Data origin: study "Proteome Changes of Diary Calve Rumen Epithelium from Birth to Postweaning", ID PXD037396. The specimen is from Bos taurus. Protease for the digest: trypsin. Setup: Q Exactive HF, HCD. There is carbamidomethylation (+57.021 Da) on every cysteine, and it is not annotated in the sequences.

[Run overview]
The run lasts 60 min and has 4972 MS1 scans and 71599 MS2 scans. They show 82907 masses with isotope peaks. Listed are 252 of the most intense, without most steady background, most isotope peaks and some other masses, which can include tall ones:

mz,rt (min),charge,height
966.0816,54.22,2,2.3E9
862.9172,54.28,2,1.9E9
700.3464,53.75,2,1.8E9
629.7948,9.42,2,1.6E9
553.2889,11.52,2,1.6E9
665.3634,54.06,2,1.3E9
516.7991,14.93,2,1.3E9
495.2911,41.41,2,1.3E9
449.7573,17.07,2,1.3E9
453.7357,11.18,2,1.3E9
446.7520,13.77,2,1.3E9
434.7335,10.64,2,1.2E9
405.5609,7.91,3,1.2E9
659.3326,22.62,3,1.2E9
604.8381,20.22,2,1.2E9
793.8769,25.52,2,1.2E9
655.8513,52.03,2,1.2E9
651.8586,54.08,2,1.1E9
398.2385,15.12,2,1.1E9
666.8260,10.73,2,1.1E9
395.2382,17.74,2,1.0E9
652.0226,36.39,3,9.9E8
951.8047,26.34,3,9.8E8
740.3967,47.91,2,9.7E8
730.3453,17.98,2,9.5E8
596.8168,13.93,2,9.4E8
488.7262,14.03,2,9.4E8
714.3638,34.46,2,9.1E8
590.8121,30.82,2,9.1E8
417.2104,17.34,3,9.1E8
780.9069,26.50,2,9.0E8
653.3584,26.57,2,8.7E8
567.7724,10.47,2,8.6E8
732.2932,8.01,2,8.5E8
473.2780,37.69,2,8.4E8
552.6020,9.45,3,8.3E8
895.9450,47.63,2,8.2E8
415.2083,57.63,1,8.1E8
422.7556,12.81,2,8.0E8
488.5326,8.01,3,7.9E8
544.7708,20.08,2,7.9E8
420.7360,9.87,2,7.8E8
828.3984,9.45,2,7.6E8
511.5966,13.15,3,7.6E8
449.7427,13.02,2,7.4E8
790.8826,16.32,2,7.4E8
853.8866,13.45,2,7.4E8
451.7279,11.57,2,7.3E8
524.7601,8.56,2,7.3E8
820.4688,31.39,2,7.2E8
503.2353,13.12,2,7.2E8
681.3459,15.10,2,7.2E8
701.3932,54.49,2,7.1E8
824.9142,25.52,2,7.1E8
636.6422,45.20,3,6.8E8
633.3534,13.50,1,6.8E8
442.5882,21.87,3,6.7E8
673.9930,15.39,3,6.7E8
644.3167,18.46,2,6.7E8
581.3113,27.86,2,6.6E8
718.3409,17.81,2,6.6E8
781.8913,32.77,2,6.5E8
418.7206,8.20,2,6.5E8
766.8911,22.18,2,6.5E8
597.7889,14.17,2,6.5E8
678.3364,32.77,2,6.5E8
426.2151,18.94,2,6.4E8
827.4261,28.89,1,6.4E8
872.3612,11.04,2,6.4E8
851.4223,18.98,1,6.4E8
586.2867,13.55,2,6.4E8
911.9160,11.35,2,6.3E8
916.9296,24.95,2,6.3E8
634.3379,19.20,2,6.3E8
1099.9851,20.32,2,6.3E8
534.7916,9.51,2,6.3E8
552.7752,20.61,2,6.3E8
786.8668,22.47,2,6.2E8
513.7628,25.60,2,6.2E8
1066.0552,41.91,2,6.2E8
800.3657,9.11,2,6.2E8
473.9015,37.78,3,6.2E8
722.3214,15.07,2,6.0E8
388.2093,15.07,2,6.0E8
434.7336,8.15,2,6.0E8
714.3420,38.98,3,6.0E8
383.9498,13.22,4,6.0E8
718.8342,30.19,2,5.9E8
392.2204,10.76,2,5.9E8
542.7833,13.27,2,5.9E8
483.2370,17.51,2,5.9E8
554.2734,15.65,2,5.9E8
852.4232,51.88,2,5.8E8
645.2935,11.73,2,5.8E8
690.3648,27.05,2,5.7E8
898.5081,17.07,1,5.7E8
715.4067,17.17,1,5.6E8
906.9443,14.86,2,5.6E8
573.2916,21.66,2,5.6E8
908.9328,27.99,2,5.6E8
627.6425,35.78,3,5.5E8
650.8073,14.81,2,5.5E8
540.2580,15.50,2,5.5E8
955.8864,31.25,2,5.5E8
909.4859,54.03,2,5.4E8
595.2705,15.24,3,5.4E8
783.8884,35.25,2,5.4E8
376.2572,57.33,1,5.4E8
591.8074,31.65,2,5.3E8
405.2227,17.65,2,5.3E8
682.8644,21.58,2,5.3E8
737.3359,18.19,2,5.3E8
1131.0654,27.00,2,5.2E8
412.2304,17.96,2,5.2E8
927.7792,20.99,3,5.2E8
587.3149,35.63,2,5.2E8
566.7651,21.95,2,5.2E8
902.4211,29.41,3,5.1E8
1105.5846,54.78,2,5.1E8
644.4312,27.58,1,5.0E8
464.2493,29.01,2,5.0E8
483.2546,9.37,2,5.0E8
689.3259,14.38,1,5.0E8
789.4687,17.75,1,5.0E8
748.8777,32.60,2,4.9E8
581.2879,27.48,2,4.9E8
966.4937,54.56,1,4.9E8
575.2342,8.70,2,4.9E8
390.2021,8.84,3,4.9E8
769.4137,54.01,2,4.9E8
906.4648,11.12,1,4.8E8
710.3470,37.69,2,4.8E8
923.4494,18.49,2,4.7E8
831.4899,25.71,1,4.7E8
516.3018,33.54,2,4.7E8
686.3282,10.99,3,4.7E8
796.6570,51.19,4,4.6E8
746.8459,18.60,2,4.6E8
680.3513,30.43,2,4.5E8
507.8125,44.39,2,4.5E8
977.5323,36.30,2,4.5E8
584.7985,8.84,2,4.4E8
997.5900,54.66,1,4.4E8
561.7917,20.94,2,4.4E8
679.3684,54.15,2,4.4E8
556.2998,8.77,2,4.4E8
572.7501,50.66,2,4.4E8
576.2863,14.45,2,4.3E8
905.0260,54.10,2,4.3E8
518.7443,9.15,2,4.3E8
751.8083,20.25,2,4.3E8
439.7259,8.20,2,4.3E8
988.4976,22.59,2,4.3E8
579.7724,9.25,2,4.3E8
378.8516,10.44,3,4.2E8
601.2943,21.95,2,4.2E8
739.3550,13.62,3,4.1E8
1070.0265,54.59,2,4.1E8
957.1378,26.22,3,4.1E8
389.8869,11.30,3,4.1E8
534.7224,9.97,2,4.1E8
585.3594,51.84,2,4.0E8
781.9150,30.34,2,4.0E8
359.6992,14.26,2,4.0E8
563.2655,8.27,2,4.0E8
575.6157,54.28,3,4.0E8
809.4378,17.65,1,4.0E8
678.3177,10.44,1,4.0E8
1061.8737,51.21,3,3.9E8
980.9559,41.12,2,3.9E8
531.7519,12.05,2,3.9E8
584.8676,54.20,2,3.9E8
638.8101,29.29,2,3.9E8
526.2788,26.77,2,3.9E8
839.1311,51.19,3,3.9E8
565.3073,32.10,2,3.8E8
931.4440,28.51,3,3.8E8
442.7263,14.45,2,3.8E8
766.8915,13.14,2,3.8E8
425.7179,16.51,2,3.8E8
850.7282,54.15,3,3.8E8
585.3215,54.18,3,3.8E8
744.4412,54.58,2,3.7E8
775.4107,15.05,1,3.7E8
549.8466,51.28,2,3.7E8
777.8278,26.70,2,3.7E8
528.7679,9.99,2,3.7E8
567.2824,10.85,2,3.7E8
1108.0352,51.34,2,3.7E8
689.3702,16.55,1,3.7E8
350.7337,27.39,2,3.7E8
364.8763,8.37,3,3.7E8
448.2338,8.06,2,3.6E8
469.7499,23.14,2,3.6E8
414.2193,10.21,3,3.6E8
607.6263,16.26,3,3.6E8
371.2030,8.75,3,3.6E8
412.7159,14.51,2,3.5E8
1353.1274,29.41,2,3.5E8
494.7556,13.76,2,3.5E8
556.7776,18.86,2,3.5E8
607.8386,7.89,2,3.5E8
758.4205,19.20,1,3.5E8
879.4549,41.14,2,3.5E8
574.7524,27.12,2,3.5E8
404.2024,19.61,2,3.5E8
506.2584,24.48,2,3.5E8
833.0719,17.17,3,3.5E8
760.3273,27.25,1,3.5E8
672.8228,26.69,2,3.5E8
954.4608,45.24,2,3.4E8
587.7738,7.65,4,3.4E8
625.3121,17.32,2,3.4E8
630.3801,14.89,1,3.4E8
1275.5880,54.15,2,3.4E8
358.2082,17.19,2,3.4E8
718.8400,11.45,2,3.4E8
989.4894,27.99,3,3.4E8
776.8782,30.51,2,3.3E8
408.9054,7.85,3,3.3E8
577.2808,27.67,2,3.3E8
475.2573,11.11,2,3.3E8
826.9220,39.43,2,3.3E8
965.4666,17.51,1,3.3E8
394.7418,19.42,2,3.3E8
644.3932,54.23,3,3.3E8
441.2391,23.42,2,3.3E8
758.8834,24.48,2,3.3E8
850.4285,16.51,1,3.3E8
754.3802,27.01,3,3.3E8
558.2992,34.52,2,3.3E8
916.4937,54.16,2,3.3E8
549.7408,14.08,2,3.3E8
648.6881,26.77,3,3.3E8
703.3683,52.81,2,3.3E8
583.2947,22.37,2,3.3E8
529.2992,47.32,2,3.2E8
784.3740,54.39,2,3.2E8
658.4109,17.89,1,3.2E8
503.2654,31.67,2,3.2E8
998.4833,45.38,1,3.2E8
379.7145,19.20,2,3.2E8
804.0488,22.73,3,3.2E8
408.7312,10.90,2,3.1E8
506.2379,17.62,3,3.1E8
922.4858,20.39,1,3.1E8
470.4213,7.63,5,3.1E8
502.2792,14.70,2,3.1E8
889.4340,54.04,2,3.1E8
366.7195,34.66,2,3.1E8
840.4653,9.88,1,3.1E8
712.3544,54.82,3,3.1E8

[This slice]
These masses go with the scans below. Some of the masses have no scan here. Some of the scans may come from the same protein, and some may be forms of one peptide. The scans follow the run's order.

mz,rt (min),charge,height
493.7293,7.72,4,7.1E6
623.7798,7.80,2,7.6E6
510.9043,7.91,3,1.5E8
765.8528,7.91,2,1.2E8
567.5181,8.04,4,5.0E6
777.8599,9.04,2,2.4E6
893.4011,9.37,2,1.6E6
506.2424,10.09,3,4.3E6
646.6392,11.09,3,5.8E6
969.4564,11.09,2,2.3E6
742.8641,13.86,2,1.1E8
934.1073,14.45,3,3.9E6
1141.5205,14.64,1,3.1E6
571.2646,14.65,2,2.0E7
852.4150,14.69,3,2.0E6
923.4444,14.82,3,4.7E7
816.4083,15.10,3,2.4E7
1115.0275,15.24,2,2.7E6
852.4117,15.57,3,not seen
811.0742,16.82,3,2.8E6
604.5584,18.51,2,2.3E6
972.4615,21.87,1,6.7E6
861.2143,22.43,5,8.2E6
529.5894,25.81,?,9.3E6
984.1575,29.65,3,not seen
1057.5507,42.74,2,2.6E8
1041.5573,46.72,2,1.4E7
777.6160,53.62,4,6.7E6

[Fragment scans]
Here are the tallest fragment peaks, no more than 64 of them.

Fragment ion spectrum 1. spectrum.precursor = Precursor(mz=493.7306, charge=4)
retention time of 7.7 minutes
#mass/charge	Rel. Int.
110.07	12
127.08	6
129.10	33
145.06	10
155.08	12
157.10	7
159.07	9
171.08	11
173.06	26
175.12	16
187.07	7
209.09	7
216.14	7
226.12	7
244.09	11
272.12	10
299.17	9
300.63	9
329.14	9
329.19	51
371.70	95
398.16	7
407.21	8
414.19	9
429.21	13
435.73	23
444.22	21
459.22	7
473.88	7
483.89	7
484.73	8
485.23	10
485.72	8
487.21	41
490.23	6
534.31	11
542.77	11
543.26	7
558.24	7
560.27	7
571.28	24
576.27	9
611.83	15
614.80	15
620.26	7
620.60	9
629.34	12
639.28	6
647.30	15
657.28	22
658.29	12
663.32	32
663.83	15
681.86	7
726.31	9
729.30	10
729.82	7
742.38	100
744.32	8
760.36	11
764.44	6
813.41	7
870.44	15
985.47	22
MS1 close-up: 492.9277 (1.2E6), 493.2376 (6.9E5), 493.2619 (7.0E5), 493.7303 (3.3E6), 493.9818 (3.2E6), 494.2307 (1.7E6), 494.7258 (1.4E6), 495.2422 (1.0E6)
Proposed peptide: GDKGEP[+15.9949]GSSGVDGAP[+15.9949]GKDGPR (prob. 0.75)
Protein: Collagen alpha-1(III) chain (COL3A1, P04258), if the peptide is right
Marked peaks: 127.08 (GP-CO internal), 129.10 (GV-CO internal), 145.06 (a2), 155.08 (GP internal), 157.10 (GV internal), 159.07 (GE-CO internal), 171.08 (b4-NH3++), 173.06 (b2), 175.12 (y1), 187.07 (GE internal), 244.09 (DGA internal), 272.12 (GVD internal), 299.17 (P[+15.9949]GK internal), 300.63 (b6++), 329.14 (b7++), 329.19 (y3), 371.70 (y7++), 407.21 (y8++), 414.19 (P[+15.9949]GKD internal), 435.73 (y9++), 444.22 (y4), 459.22 (a5), 484.73 (y10-NH3++), 485.23 (y10-NH3++ isotope), 487.21 (b5), 542.77 (y11++), 571.28 (y12++), 614.80 (y13++), 629.34 (y6), 639.28 (b7-H2O), 657.28 (b7), 726.31 (b8-H2O), 742.38 (y7), 744.32 (b8), 813.41 (y8), 870.44 (y9), 985.47 (y10)

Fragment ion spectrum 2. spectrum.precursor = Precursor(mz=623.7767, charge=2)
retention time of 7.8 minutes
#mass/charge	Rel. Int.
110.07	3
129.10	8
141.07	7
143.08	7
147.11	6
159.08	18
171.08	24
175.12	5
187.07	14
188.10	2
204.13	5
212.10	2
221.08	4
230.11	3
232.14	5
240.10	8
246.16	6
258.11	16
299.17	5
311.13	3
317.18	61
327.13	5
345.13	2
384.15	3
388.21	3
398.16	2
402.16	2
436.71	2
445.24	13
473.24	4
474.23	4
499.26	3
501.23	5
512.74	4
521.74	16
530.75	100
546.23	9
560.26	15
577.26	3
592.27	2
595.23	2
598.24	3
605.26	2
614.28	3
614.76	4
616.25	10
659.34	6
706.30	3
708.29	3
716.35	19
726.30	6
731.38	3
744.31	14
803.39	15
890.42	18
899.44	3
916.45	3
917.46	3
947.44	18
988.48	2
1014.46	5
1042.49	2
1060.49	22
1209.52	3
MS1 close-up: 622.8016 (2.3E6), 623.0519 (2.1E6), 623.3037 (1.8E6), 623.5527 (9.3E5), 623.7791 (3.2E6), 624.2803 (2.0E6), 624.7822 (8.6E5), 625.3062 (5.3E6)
Proposed peptide: GEP[+15.9949]GSSGVDGAP[+15.9949]GK (prob. 0.90)
Protein: Collagen alpha-1(III) chain (COL3A1, P04258)
Marked peaks: 143.08 (P[+15.9949]G-CO internal), 147.11 (y1), 159.08 (a2), 171.08 (P[+15.9949]G internal), 187.07 (b2), 204.13 (y2), 240.10 (P[+15.9949]GS-H2O internal), 258.11 (P[+15.9949]GS internal), 299.17 (y3-H2O), 317.18 (y3), 388.21 (y4), 402.16 (P[+15.9949]GSSG internal), 436.71 (y10-H2O++), 445.24 (y5), 474.23 (y11++), 501.23 (P[+15.9949]GSSGV internal), 521.74 (y12-H2O++), 530.75 (y12++), 560.26 (y6), 614.76 (parent-H2O++), 659.34 (y7), 716.35 (y8), 803.39 (y9), 890.42 (y10), 947.44 (y11), 1042.49 (y12-H2O), 1060.49 (y12)

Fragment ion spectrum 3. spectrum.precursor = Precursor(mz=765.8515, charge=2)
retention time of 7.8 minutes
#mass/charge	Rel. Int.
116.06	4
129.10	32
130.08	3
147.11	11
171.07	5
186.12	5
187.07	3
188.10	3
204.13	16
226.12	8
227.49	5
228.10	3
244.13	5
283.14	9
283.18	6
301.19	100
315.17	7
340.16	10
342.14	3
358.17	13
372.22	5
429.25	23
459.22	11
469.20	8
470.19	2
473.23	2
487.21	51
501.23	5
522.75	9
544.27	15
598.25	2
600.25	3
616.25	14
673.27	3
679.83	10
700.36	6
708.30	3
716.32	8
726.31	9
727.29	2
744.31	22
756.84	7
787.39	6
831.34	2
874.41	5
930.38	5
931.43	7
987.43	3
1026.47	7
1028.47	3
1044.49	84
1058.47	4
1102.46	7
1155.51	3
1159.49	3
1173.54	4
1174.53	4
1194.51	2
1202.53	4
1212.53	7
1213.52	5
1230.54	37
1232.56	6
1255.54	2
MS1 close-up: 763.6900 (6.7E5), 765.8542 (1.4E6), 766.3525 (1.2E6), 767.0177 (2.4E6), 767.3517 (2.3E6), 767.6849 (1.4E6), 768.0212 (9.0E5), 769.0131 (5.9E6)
Proposed peptide: GDKGEP[+15.9949]GSSGVDGAPGK (prob. 0.90)
Protein: Collagen alpha-1(III) chain (COL3A1, P04258)
Marked peaks: 129.10 (y1-H2O), 130.08 (y1-NH3), 147.11 (y1), 171.07 (P[+15.9949]G internal), 186.12 (y2-H2O), 187.07 (GE internal), 204.13 (y2), 226.12 (GAP internal), 244.13 (DK internal), 283.14 (b3-H2O), 283.18 (y3-H2O), 301.19 (y3), 340.16 (b4-H2O), 358.17 (b4), 372.22 (y4), 429.25 (y5), 459.22 (a5), 469.20 (b5-H2O), 470.19 (b5-NH3), 487.21 (b5), 501.23 (P[+15.9949]GSSGV internal), 522.75 (y12++), 544.27 (y6), 600.25 (b6), 679.83 (y15++), 700.36 (y8), 716.32 (a8), 726.31 (b8-H2O), 727.29 (b8-NH3), 744.31 (b8), 756.84 (parent-H2O++), 787.39 (y9), 831.34 (b9), 874.41 (y10), 931.43 (y11), 987.43 (b11), 1026.47 (y12-H2O), 1044.49 (y12), 1102.46 (b12), 1155.51 (y13-H2O), 1159.49 (b13), 1173.54 (y13), 1202.53 (a14), 1212.53 (b14-H2O), 1213.52 (y14-NH3), 1230.54 (b14)

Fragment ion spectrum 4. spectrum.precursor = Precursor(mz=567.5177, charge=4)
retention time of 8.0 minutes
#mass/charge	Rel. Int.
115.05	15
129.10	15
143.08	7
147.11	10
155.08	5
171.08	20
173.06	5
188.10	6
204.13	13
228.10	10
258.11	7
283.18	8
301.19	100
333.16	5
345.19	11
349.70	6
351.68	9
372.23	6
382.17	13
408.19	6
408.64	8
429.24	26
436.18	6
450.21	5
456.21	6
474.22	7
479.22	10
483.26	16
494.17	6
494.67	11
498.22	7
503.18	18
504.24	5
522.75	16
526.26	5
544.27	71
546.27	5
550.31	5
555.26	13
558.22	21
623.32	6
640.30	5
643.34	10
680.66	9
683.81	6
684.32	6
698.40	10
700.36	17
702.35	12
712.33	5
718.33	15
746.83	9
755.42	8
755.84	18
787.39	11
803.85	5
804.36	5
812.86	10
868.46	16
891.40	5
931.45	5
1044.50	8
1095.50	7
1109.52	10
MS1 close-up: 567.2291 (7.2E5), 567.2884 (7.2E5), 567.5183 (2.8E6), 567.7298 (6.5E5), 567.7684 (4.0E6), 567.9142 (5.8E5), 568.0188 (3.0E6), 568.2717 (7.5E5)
Compared with scan 3, the neutral mass is about 736.35 Da heavier. Recurring here: scan 3's y4, y5, y6, y8, y9, y11, y12 and y12++.
Proposed peptide: GGP[+15.9949]GGP[+15.9949]GPKGDKGEP[+15.9949]GSSGVDGAPGK (prob. 0.60)
Protein: Collagen alpha-1(III) chain (COL3A1, P04258), if the peptide is right
Marked peaks: 115.05 (b2), 129.10 (y1-H2O), 143.08 (GP[+15.9949]-CO internal), 147.11 (y1), 155.08 (GP internal), 171.08 (GP[+15.9949] internal), 173.06 (GD internal), 204.13 (y2), 228.10 (b3), 258.11 (P[+15.9949]GS internal), 283.18 (y3-H2O), 301.19 (y3), 372.23 (y4), 429.24 (y5), 522.75 (y12++), 526.26 (y6-H2O), 544.27 (y6), 643.34 (y7), 680.66 (y23+++), 700.36 (y8), 718.33 (y24+++), 787.39 (y9), 803.85 (b19-H2O++), 804.36 (b19-H2O++ isotope), 812.86 (b19++), 891.40 (b11-H2O), 931.45 (y11), 1044.50 (y12)

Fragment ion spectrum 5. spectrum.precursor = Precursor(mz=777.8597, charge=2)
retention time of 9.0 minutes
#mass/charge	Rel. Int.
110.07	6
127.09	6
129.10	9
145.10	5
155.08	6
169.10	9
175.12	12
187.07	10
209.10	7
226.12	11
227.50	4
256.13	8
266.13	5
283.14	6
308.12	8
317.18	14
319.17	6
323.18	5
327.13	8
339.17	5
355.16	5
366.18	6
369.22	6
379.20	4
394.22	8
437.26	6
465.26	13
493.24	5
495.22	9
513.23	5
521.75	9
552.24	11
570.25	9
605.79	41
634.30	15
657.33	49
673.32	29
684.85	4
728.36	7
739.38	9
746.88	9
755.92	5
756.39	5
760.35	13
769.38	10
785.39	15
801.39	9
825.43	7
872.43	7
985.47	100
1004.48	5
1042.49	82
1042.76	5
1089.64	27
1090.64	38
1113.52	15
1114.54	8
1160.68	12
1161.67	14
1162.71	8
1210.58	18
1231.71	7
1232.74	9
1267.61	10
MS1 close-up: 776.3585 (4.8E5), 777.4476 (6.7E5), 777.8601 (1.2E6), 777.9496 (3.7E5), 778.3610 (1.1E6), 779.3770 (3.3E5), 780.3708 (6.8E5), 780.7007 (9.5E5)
Proposed peptide: GETGPAGP[+15.9949]SGAP[+15.9949]GPAGSR (prob. 0.70)
Protein: Collagen alpha-1(III) chain (COL3A1, P04258), if the peptide is right
Marked peaks: 127.09 (GP-CO internal), 155.08 (GP internal), 169.10 (PA internal), 175.12 (y1), 187.07 (b2), 283.14 (GPAG internal), 319.17 (y3), 327.13 (b4-H2O), 339.17 (PAGP[+15.9949] internal), 493.24 (y11++), 495.22 (b6-H2O), 513.23 (b6), 521.75 (y12++), 552.24 (b7-H2O), 570.25 (b7), 605.79 (y14++), 634.30 (y15++), 657.33 (y7), 728.36 (y8), 785.39 (y9), 872.43 (y10), 985.47 (y11), 1042.49 (y12), 1113.52 (y13), 1210.58 (y14), 1267.61 (y15)

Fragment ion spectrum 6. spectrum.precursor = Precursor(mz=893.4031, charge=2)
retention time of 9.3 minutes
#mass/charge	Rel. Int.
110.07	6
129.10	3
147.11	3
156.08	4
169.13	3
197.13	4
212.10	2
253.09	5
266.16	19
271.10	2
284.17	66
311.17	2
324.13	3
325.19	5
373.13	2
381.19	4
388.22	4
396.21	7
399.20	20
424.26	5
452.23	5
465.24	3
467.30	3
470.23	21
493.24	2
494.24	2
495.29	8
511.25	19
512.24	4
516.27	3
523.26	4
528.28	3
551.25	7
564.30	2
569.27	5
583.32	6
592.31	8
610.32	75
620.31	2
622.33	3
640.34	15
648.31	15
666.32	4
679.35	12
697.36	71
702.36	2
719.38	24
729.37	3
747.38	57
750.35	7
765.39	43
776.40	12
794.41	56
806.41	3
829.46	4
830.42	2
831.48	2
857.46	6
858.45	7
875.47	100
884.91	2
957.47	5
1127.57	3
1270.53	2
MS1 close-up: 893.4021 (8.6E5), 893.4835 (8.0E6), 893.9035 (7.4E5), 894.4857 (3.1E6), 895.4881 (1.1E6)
Proposed peptide: unidentified

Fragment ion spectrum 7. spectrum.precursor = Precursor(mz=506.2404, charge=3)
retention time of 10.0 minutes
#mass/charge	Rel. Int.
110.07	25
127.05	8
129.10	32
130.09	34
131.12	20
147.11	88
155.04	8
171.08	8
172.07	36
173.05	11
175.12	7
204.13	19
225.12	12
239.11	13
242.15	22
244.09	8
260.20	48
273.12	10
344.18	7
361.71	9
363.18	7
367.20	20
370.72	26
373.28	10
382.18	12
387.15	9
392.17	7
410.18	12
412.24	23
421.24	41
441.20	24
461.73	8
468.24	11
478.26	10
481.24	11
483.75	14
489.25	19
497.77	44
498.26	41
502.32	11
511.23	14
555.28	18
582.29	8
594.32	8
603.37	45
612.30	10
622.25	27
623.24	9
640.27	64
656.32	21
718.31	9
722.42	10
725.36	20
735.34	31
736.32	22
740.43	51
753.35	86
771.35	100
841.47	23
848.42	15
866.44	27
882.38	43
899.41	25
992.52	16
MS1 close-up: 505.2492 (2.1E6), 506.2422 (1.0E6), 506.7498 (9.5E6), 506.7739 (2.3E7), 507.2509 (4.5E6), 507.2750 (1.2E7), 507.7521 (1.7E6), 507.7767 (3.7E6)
Proposed peptide: no reliable match

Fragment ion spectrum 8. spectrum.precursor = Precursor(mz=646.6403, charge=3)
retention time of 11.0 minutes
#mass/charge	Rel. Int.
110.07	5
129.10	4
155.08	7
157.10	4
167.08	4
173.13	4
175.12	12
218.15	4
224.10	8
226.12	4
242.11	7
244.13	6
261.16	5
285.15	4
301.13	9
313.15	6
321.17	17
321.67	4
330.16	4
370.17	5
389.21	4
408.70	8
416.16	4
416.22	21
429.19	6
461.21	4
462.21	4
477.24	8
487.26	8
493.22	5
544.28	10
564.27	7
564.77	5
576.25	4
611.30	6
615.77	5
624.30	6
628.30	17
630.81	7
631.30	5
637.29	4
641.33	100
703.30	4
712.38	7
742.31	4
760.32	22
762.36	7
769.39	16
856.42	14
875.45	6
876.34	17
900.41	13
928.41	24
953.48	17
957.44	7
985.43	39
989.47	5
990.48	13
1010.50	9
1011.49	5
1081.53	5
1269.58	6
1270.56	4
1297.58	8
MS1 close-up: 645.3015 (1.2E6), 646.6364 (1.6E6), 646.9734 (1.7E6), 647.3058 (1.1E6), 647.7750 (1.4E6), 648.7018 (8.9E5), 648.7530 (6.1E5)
Proposed peptide: SGDRGETGPAGPSGAPGPAGSR (prob. 0.99)
Protein: Collagen alpha-1(III) chain (COL3A1, P04258)
Marked peaks: 155.08 (GP internal), 175.12 (y1), 224.10 (GPS-H2O internal), 226.12 (GPA internal), 242.11 (GPS internal), 244.13 (y5++), 313.15 (AGPS internal), 321.17 (y7++), 429.19 (b9++), 477.24 (y11++), 487.26 (y5), 493.22 (b11++), 544.28 (y6), 576.25 (b13-H2O++), 624.30 (y7-NH3), 641.33 (y7), 703.30 (b7), 712.38 (y8), 742.31 (b8-H2O), 760.32 (b8), 769.39 (y9), 856.42 (y10), 900.41 (a10), 928.41 (b10), 953.48 (y11), 957.44 (a11), 985.43 (b11), 1010.50 (y12), 1081.53 (y13), 1269.58 (a15), 1297.58 (b15)

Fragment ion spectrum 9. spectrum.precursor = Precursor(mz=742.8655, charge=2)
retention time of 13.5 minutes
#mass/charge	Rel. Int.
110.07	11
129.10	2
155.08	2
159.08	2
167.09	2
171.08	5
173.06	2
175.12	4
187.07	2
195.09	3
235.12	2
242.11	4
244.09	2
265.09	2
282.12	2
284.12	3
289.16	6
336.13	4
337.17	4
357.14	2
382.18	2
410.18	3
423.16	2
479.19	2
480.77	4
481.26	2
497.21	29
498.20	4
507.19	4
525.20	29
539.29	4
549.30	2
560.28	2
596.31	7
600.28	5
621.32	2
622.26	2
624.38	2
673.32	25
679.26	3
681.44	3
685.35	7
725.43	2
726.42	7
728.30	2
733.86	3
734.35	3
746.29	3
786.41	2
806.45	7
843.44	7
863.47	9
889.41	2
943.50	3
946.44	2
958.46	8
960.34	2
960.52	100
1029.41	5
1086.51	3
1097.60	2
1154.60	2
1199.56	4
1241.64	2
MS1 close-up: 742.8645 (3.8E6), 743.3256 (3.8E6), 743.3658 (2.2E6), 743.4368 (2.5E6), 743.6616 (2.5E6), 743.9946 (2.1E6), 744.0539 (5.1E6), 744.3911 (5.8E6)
Proposed peptide: DGASGHPGPIGPP[+15.9949]GPR (prob. 0.65)
Protein: Collagen alpha-1(III) chain (COL3A1, P04258), if the peptide is right
Marked peaks: 110.07 (Imm-H), 155.08 (PG internal), 159.08 (AS internal), 167.09 (GH-CO internal), 171.08 (P[+15.9949]G internal), 173.06 (b2), 175.12 (y1), 195.09 (GH internal), 235.12 (HP internal), 244.09 (b3), 282.12 (SGH internal), 480.77 (y10++), 497.21 (a6), 507.19 (b6-H2O), 525.20 (b6), 539.29 (y5), 549.30 (y11++), 596.31 (y6), 621.32 (y13++), 622.26 (b7), 685.35 (y15++), 733.86 (parent-H2O++), 734.35 (parent-NH3++), 806.45 (y8), 863.47 (y9), 889.41 (b10), 943.50 (y10-NH3), 946.44 (b11), 960.52 (y10), 1097.60 (y11), 1154.60 (y12), 1241.64 (y13)

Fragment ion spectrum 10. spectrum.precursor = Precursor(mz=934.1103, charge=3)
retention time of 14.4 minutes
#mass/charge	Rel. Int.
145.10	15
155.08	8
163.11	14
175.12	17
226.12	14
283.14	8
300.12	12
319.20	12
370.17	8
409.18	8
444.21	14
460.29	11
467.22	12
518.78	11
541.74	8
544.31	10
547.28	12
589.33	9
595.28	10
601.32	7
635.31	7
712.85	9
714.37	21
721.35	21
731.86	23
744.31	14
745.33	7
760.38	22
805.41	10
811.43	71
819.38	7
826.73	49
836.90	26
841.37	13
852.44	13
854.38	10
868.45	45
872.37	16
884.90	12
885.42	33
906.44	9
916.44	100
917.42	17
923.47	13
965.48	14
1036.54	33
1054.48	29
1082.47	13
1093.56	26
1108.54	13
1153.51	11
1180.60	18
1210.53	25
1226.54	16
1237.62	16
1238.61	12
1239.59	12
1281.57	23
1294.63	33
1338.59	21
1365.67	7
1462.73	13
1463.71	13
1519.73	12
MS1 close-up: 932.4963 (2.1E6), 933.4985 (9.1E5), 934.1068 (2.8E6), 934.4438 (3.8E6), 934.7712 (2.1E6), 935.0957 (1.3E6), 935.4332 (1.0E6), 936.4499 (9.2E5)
Proposed peptide: no peptide assigned

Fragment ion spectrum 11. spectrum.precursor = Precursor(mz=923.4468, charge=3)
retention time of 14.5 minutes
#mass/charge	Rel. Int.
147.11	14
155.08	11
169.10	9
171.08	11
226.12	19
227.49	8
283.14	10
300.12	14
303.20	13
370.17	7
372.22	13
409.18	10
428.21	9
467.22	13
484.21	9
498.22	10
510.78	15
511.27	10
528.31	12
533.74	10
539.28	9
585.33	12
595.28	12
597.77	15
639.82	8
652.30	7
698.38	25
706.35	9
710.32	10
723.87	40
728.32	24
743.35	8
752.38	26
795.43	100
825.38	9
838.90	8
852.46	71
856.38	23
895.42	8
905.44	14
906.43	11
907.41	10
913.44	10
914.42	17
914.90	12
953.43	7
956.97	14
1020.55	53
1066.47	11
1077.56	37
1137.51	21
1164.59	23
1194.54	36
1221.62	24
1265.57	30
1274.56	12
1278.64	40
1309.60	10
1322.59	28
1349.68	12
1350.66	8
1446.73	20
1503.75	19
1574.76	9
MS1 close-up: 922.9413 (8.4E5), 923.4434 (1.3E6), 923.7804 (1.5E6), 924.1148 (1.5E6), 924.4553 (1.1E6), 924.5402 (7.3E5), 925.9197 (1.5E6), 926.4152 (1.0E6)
Proposed peptide: GAP[+15.9949]GEKGEGGPP[+15.9949]GAAGPAGGSGPAGPP[+15.9949]GPQGVK (prob. 0.35)
Protein: Collagen alpha-1(III) chain (COL3A1, P04258), if the peptide is right
Marked peaks: 147.11 (y1), 155.08 (GP internal), 169.10 (PA internal), 171.08 (P[+15.9949]G internal), 226.12 (PQ internal), 283.14 (GPQ internal), 300.12 (P[+15.9949]GE internal), 303.20 (y3), 370.17 (P[+15.9949]GAAG internal), 428.21 (P[+15.9949]GEK internal), 467.22 (PP[+15.9949]GAAG internal), 510.78 (y11++), 528.31 (y5), 533.74 (b12++), 585.33 (y6), 595.28 (b7-H2O), 597.77 (b14++), 639.82 (y15++), 698.38 (y7), 710.32 (b17++), 723.87 (y17++), 752.38 (y18++), 795.43 (y8), 852.46 (y9), 856.38 (b10), 914.42 (b23-H2O++), 914.90 (b23-NH3++), 953.43 (b11), 956.97 (y23++), 1020.55 (y11), 1066.47 (b12), 1077.56 (y12), 1164.59 (y13), 1194.54 (b14), 1221.62 (y14), 1265.57 (b15), 1278.64 (y15), 1322.59 (b16), 1349.68 (y16), 1446.73 (y17), 1503.75 (y18)

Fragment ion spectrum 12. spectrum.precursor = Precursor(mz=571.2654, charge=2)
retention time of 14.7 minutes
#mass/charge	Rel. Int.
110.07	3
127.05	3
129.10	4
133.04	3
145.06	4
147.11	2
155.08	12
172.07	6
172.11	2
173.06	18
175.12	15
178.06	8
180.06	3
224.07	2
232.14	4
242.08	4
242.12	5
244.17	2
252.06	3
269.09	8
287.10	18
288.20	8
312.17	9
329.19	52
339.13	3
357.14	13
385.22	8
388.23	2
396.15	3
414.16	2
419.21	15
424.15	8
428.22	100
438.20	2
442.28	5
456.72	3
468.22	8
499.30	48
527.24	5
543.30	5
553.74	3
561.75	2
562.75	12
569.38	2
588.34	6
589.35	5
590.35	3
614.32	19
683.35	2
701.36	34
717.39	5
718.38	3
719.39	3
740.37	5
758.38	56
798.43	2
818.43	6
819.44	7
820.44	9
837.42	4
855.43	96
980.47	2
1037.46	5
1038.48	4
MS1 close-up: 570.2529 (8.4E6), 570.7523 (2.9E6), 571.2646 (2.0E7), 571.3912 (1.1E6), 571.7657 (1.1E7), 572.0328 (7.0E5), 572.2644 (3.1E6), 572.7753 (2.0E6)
Proposed peptide: DGNPGSDGLPGR (prob. 0.99)
Protein: Collagen alpha-1(III) chain (COL3A1, P04258)
Marked peaks: 145.06 (a2), 155.08 (PG internal), 172.07 (GN internal), 173.06 (b2), 175.12 (y1), 232.14 (y2), 242.12 (PGS internal), 269.09 (b3-H2O), 287.10 (b3), 312.17 (y3-NH3), 329.19 (y3), 357.14 (PGSD internal), 414.16 (PGSDG internal), 419.21 (y9-H2O++), 424.15 (b5-NH3), 428.22 (y9++), 442.28 (y4), 499.30 (y5), 527.24 (PGSDGL internal), 562.75 (parent-NH3++), 614.32 (y6), 683.35 (y7-H2O), 701.36 (y7), 740.37 (y8-H2O), 758.38 (y8), 837.42 (y9-H2O), 855.43 (y9)

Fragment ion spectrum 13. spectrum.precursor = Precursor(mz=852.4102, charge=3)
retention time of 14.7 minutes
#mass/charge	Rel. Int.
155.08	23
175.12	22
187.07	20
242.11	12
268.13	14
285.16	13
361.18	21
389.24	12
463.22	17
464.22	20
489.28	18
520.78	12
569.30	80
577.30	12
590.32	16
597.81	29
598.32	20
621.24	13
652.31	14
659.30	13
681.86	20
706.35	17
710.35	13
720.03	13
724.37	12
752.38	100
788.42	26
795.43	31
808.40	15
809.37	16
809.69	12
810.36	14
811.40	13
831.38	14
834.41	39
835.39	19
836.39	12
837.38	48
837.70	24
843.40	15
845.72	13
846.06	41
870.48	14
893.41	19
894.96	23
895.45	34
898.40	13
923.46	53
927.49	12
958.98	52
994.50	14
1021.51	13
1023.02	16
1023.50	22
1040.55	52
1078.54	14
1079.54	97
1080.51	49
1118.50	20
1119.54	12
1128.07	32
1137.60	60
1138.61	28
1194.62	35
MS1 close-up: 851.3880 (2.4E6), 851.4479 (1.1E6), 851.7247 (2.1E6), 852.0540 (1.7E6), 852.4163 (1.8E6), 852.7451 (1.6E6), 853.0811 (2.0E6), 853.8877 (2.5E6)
Proposed peptide: GEGGPP[+15.9949]GAAGPAGGSGPAGPP[+15.9949]GPQGVKGER (prob. 0.90)
Protein: Collagen alpha-1(III) chain (COL3A1, P04258)
Marked peaks: 155.08 (GP internal), 175.12 (y1), 187.07 (b2), 242.11 (P[+15.9949]GA internal), 268.13 (GPP[+15.9949] internal), 285.16 (QGV internal), 361.18 (y3), 489.28 (y4), 520.78 (y10++), 569.30 (y11++), 597.81 (y12++), 681.86 (y14++), 870.48 (y8), 894.96 (y20++), 923.46 (y21++), 927.49 (y9), 958.98 (y22++), 994.50 (y23++), 1023.02 (y24++), 1023.50 (y10-NH3), 1040.55 (y10), 1079.54 (y25++), 1118.50 (b15-H2O), 1119.54 (y26-NH3++), 1128.07 (y26++), 1137.60 (y11), 1194.62 (y12)

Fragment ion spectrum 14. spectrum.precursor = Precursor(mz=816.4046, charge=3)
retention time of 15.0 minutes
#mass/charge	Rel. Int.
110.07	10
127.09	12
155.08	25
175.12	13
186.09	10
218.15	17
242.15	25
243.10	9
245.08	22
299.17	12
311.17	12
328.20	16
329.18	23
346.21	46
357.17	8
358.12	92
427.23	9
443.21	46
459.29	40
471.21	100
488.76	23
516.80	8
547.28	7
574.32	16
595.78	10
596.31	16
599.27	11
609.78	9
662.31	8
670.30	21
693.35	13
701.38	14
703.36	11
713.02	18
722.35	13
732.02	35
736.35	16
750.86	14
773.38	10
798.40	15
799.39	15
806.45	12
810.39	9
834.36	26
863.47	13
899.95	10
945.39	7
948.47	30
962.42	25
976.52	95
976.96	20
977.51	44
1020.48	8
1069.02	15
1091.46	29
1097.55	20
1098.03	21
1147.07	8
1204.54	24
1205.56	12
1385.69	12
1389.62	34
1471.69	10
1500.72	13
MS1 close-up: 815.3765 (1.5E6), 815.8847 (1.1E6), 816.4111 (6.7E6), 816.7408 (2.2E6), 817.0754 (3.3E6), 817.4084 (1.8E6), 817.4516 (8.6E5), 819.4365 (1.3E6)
Proposed peptide: GPVGPSGPP[+15.9949]GKDGASGHP[+15.9949]GPIGPP[+15.9949]GPR (prob. 0.65)
Protein: Collagen alpha-1(III) chain (COL3A1, P04258), if the peptide is right
Marked peaks: 110.07 (Imm-H), 127.09 (a2), 155.08 (b2), 175.12 (y1), 299.17 (P[+15.9949]GK internal), 311.17 (b4), 488.76 (y10++), 596.31 (y6), 693.35 (y15++), 732.02 (y24+++), 736.35 (b17++), 750.86 (y16++), 806.45 (y8), 863.47 (y9), 899.95 (y19++), 948.47 (y20++), 976.52 (y10), 1069.02 (y23++), 1147.07 (y25++), 1385.69 (y15), 1471.69 (b17), 1500.72 (y16)

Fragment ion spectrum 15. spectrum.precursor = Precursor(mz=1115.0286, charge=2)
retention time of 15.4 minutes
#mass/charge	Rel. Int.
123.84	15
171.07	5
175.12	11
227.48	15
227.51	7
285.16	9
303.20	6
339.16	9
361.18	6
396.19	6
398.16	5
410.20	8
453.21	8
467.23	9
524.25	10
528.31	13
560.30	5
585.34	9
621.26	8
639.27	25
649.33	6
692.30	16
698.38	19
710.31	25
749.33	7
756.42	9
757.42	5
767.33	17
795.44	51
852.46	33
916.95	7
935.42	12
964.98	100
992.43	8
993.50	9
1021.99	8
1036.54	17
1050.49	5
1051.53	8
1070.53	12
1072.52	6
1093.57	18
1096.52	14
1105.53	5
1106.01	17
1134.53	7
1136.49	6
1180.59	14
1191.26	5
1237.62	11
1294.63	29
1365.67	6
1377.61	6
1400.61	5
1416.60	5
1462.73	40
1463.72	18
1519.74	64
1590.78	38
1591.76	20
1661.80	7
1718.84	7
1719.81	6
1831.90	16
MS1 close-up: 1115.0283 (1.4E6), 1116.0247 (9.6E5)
Proposed peptide: GEGGPP[+15.9949]GAAGPAGGSGP[+15.9949]AGPP[+15.9949]GPQGVK (prob. 0.75)
Protein: Collagen alpha-1(III) chain (COL3A1, P04258), if the peptide is right
Marked peaks: 171.07 (P[+15.9949]G internal), 285.16 (QGV internal), 303.20 (y3), 339.16 (PP[+15.9949]GA internal), 396.19 (P[+15.9949]GPQ internal), 398.16 (b5), 410.20 (PP[+15.9949]GAA internal), 453.21 (P[+15.9949]GPQG internal), 467.23 (PP[+15.9949]GAAG internal), 528.31 (y5), 585.34 (y6), 621.26 (b8-H2O), 639.27 (b8), 692.30 (b9-H2O), 698.38 (y7), 710.31 (b9), 749.33 (b10-H2O), 767.33 (b10), 795.44 (y8), 852.46 (y9), 935.42 (b12), 964.98 (y23++), 992.43 (b13), 993.50 (y24++), 1021.99 (y25++), 1036.54 (y11), 1093.57 (y12), 1106.01 (parent-H2O++), 1136.49 (b15), 1180.59 (y13), 1237.62 (y14), 1294.63 (y15), 1365.67 (y16), 1377.61 (b18), 1416.60 (b19-H2O), 1462.73 (y17), 1519.74 (y18), 1590.78 (y19), 1661.80 (y20), 1718.84 (y21), 1831.90 (y22)

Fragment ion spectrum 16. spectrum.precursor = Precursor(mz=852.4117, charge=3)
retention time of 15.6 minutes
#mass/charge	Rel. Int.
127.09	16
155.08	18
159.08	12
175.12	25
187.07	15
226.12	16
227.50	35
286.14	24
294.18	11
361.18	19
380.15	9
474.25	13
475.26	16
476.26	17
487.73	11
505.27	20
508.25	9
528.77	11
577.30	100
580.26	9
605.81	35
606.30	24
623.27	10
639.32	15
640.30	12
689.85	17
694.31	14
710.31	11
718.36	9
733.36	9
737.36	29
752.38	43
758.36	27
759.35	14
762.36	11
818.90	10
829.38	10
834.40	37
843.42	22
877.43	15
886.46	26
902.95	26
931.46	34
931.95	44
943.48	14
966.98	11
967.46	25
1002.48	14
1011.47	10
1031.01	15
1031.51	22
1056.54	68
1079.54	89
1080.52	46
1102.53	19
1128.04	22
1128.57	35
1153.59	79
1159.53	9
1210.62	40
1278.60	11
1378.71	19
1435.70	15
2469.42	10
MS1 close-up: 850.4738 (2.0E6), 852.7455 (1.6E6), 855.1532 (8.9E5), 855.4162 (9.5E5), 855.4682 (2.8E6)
The same precursor as scan 13. A modification may sit on another residue here, which would move the fragments between the two sites. The peaks in common include that scan's b2, y1, y3, y25++ and y26++.
Proposed peptide: GEGGPPGAAGPAGGSGPAGPP[+15.9949]GP[+15.9949]QGVKGER (prob. 0.75)
Protein: Collagen alpha-1(III) chain (COL3A1, P04258), if the peptide is right
Marked peaks: 127.09 (GP-CO internal), 155.08 (GP internal), 159.08 (a2), 175.12 (y1), 187.07 (b2), 226.12 (PGA internal), 361.18 (y3), 380.15 (b5-H2O), 528.77 (y10++), 577.30 (y11++), 605.81 (y12++), 623.27 (b8), 689.85 (y14++), 694.31 (b9), 718.36 (y15++), 818.90 (y18++), 886.46 (y8), 902.95 (y20++), 931.46 (y21++), 931.95 (y21++ isotope), 943.48 (y9), 966.98 (y22++), 1002.48 (y23++), 1031.01 (y24++), 1031.51 (y24++ isotope), 1056.54 (y10), 1079.54 (y25++), 1128.04 (y26++), 1153.59 (y11), 1159.53 (b16-H2O), 1210.62 (y12), 1378.71 (y14), 1435.70 (y15)

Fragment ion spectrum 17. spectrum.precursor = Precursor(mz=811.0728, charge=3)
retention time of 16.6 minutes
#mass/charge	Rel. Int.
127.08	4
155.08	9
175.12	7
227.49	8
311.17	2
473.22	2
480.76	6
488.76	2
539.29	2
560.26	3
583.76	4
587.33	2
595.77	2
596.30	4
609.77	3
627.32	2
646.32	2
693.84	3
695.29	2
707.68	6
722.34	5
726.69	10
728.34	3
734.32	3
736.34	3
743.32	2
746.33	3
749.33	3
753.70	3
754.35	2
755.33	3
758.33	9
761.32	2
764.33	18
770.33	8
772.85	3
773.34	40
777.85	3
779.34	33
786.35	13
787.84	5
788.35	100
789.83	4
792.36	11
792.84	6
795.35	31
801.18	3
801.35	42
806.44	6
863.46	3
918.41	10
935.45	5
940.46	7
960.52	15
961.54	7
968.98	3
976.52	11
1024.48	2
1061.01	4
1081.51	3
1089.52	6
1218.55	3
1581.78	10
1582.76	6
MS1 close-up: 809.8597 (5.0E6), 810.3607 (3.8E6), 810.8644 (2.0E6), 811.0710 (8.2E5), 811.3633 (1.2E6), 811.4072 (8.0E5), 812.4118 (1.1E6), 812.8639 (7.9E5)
Proposed peptide: GPVGPSGPP[+15.9949]GKDGASGHPGPIGPP[+15.9949]GPR (prob. 0.30)
Protein: Collagen alpha-1(III) chain (COL3A1, P04258), if the peptide is right
Marked peaks: 127.08 (a2), 155.08 (b2), 175.12 (y1), 311.17 (b4), 480.76 (y10++), 539.29 (y5), 560.26 (b13++), 595.77 (b14++), 596.30 (y6), 736.34 (b17++), 806.44 (y8), 863.46 (y9), 940.46 (y20++), 960.52 (y10), 968.98 (y21++), 1061.01 (y23++), 1089.52 (y24++)

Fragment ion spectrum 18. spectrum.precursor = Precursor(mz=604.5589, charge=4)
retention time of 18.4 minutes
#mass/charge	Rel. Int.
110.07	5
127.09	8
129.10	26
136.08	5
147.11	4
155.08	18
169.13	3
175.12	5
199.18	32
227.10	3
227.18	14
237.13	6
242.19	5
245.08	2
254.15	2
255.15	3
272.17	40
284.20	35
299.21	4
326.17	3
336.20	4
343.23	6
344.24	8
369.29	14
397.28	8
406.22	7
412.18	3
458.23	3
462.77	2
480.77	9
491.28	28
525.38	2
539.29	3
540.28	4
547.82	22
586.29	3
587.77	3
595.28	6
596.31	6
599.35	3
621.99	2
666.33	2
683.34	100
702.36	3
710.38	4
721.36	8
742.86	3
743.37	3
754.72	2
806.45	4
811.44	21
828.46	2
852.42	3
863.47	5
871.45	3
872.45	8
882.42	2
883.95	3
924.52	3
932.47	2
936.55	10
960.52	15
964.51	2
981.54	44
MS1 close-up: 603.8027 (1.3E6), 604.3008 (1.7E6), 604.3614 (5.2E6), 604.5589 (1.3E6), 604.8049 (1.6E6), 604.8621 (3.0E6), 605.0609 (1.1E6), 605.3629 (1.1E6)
Proposed peptide: GPVGPSGPPGKDGASGHPGPIGPP[+15.9949]GPR (prob. 0.70)
Protein: Collagen alpha-1(III) chain (COL3A1, P04258), if the peptide is right
Marked peaks: 110.07 (Imm-H), 127.09 (a2), 155.08 (b2), 175.12 (y1), 254.15 (b3), 255.15 (y2-NH3), 272.17 (y2), 480.77 (y10++), 539.29 (y5), 596.31 (y6), 621.99 (y20+++), 702.36 (y23+++), 721.36 (y24+++), 742.86 (y16++), 806.45 (y8), 863.47 (y9), 883.95 (y19++), 932.47 (y20++), 960.52 (y10)

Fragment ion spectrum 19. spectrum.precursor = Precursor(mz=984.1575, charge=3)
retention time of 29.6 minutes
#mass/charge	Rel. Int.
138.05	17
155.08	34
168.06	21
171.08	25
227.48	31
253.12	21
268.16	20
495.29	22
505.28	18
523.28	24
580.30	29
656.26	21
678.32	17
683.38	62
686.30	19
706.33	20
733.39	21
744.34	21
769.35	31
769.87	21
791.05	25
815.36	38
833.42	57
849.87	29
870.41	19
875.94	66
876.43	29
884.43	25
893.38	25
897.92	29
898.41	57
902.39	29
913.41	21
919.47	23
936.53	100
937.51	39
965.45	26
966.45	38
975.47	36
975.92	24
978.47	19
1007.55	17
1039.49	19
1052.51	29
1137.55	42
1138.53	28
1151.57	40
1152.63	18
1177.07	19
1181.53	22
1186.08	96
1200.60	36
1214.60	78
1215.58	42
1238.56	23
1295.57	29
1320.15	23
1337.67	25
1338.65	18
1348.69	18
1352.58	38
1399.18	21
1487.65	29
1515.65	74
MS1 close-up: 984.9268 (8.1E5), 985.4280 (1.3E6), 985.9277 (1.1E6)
Proposed peptide: GPTGPIGPP[+15.9949]GPAGQP[+15.9949]GDKGESGAPGVP[+15.9949]GIAGPR (prob. 0.35)
Protein: Collagen alpha-1(III) chain (COL3A1, P04258), if the peptide is right
Marked peaks: 155.08 (b2), 268.16 (GPI internal), 495.29 (a6), 505.28 (b6-H2O), 523.28 (b6), 580.30 (b7), 683.38 (y7), 733.39 (y16++), 875.94 (y19++), 936.53 (y10), 978.47 (parent-NH3+++), 1007.55 (y11), 1052.51 (y23++), 1137.55 (y25++), 1177.07 (y26-H2O++), 1186.08 (y26++), 1200.60 (b14), 1214.60 (y27++), 1337.67 (y15)

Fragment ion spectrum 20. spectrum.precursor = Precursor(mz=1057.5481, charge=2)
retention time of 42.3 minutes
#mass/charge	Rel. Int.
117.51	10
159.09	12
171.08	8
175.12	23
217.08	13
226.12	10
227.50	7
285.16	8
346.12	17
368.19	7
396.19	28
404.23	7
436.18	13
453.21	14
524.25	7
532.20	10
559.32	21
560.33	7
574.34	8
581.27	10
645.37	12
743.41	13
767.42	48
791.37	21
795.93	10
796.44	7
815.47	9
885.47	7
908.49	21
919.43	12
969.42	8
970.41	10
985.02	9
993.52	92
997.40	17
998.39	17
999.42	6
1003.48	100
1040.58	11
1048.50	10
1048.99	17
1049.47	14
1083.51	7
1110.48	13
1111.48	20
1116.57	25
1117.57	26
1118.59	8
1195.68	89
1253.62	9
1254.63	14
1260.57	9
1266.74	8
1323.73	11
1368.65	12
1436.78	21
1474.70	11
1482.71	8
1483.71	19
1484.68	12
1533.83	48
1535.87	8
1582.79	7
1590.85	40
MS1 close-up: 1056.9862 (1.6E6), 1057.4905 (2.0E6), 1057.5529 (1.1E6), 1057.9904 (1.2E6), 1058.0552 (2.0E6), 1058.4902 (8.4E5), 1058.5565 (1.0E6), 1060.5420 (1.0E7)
Proposed peptide: GAP[+15.9949]GPQGPP[+15.9949]GAP[+15.9949]GPLGIAGLTGAR (prob. 0.70)
Protein: Collagen alpha-1(III) chain (COL3A1, P04258), if the peptide is right
Marked peaks: 171.08 (P[+15.9949]G internal), 175.12 (y1), 226.12 (PQ internal), 368.19 (a5), 396.19 (b5), 404.23 (y4), 453.21 (P[+15.9949]GPQG internal), 524.25 (b6), 574.34 (y6), 581.27 (b7), 645.37 (y7), 767.42 (y17++), 791.37 (b9), 795.93 (y18++), 815.47 (y9), 908.49 (y20++), 919.43 (b11), 985.02 (y22-NH3++), 993.52 (y22++), 1195.68 (y13), 1323.73 (y15), 1436.78 (y16), 1533.83 (y17), 1590.85 (y18)

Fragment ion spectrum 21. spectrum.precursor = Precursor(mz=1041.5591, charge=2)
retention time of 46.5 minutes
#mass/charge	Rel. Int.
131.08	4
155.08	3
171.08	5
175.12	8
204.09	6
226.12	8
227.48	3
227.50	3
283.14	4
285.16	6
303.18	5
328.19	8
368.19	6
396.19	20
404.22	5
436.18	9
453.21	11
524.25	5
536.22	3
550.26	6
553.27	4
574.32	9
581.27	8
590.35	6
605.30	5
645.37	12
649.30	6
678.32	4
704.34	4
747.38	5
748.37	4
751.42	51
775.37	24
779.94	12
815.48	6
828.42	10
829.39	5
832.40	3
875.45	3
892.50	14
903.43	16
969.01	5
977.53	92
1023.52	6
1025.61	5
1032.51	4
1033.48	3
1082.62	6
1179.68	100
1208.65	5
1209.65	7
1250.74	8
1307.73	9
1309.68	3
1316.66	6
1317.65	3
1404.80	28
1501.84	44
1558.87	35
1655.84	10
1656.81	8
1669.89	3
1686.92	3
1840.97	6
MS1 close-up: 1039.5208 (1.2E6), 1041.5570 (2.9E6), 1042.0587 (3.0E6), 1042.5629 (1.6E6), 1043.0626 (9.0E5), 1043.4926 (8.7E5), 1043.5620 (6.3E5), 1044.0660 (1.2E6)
Proposed peptide: GAP[+15.9949]GPQGPPGAPGPLGIAGLTGAR (prob. 0.55); or GAPGP[+15.9949]QGPPGAPGPLGIAGLTGAR (prob. 0.10)
The site of the modification is ambiguous.
Protein: Collagen alpha-1(III) chain (COL3A1, P04258), if the peptide is right
Marked peaks (top candidate): 155.08 (GP internal), 171.08 (P[+15.9949]G internal), 175.12 (y1), 226.12 (PQ internal), 283.14 (GPQ internal), 303.18 (y3), 368.19 (a5), 396.19 (b5), 404.22 (y4), 453.21 (P[+15.9949]GPQG internal), 524.25 (b6), 550.26 (P[+15.9949]GPQGP internal), 553.27 (a7), 574.32 (y6), 581.27 (b7), 590.35 (y13++), 645.37 (y7), 678.32 (b8), 747.38 (a9), 751.42 (y17++), 775.37 (b9), 779.94 (y18++), 815.48 (y9), 832.40 (b10), 892.50 (y20++), 903.43 (b11), 969.01 (y22-NH3++), 977.53 (y22++), 1025.61 (y11), 1082.62 (y12), 1179.68 (y13), 1250.74 (y14), 1307.73 (y15), 1404.80 (y16), 1501.84 (y17), 1558.87 (y18), 1669.89 (y19-NH3), 1686.92 (y19), 1840.97 (y21)

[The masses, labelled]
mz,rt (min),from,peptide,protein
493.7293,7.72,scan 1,GDKGEP[+15.9949]GSSGVDGAP[+15.9949]GKDGPR (uncertain),"COL3A1, if the peptide is right"
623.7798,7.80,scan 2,GEP[+15.9949]GSSGVDGAP[+15.9949]GK,COL3A1
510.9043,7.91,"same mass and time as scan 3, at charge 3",GDKGEP[+15.9949]GSSGVDGAPGK,COL3A1
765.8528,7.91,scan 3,GDKGEP[+15.9949]GSSGVDGAPGK,COL3A1
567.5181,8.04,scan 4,GGP[+15.9949]GGP[+15.9949]GPKGDKGEP[+15.9949]GSSGVDGAPGK (uncertain),"COL3A1, if the peptide is right"
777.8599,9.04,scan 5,GETGPAGP[+15.9949]SGAP[+15.9949]GPAGSR (uncertain),"COL3A1, if the peptide is right"
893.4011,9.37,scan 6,unknown,-
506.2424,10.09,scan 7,unknown,-
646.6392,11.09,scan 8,SGDRGETGPAGPSGAPGPAGSR,COL3A1
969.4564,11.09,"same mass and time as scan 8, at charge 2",SGDRGETGPAGPSGAPGPAGSR,COL3A1
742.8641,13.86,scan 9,DGASGHPGPIGPP[+15.9949]GPR (uncertain),"COL3A1, if the peptide is right"
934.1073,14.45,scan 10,unknown,-
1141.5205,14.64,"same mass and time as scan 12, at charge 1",DGNPGSDGLPGR,COL3A1
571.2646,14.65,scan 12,DGNPGSDGLPGR,COL3A1
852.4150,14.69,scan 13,GEGGPP[+15.9949]GAAGPAGGSGPAGPP[+15.9949]GPQGVKGER,COL3A1
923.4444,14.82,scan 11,GAP[+15.9949]GEKGEGGPP[+15.9949]GAAGPAGGSGPAGPP[+15.9949]GPQGVK (only a guess),"COL3A1, if the peptide is right"
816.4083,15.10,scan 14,GPVGPSGPP[+15.9949]GKDGASGHP[+15.9949]GPIGPP[+15.9949]GPR (uncertain),"COL3A1, if the peptide is right"
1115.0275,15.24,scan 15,GEGGPP[+15.9949]GAAGPAGGSGP[+15.9949]AGPP[+15.9949]GPQGVK (uncertain),"COL3A1, if the peptide is right"
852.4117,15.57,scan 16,GEGGPPGAAGPAGGSGPAGPP[+15.9949]GP[+15.9949]QGVKGER (uncertain),"COL3A1, if the peptide is right"
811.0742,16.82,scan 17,GPVGPSGPP[+15.9949]GKDGASGHPGPIGPP[+15.9949]GPR (only a guess),"COL3A1, if the peptide is right"
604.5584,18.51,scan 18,GPVGPSGPPGKDGASGHPGPIGPP[+15.9949]GPR (uncertain),"COL3A1, if the peptide is right"
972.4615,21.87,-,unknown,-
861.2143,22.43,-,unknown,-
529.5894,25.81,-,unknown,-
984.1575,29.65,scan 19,GPTGPIGPP[+15.9949]GPAGQP[+15.9949]GDKGESGAPGVP[+15.9949]GIAGPR (only a guess),"COL3A1, if the peptide is right"
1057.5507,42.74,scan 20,GAP[+15.9949]GPQGPP[+15.9949]GAP[+15.9949]GPLGIAGLTGAR (uncertain),"COL3A1, if the peptide is right"
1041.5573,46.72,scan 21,GAP[+15.9949]GPQGPPGAPGPLGIAGLTGAR (uncertain),"COL3A1, if the peptide is right"
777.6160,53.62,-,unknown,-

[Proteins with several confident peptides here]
- Scans 2, 3, 8, 12 and 13: 5 peptides of Collagen alpha-1(III) chain (COL3A1, P04258). These scans cover residues 585-601, 678-707, 857-868 and 905-926 of its 1049 residues. Scans 1, 4, 5, 9, 11, 14, 15, 16, 17, 18, 19, 20 and 21 may belong here too.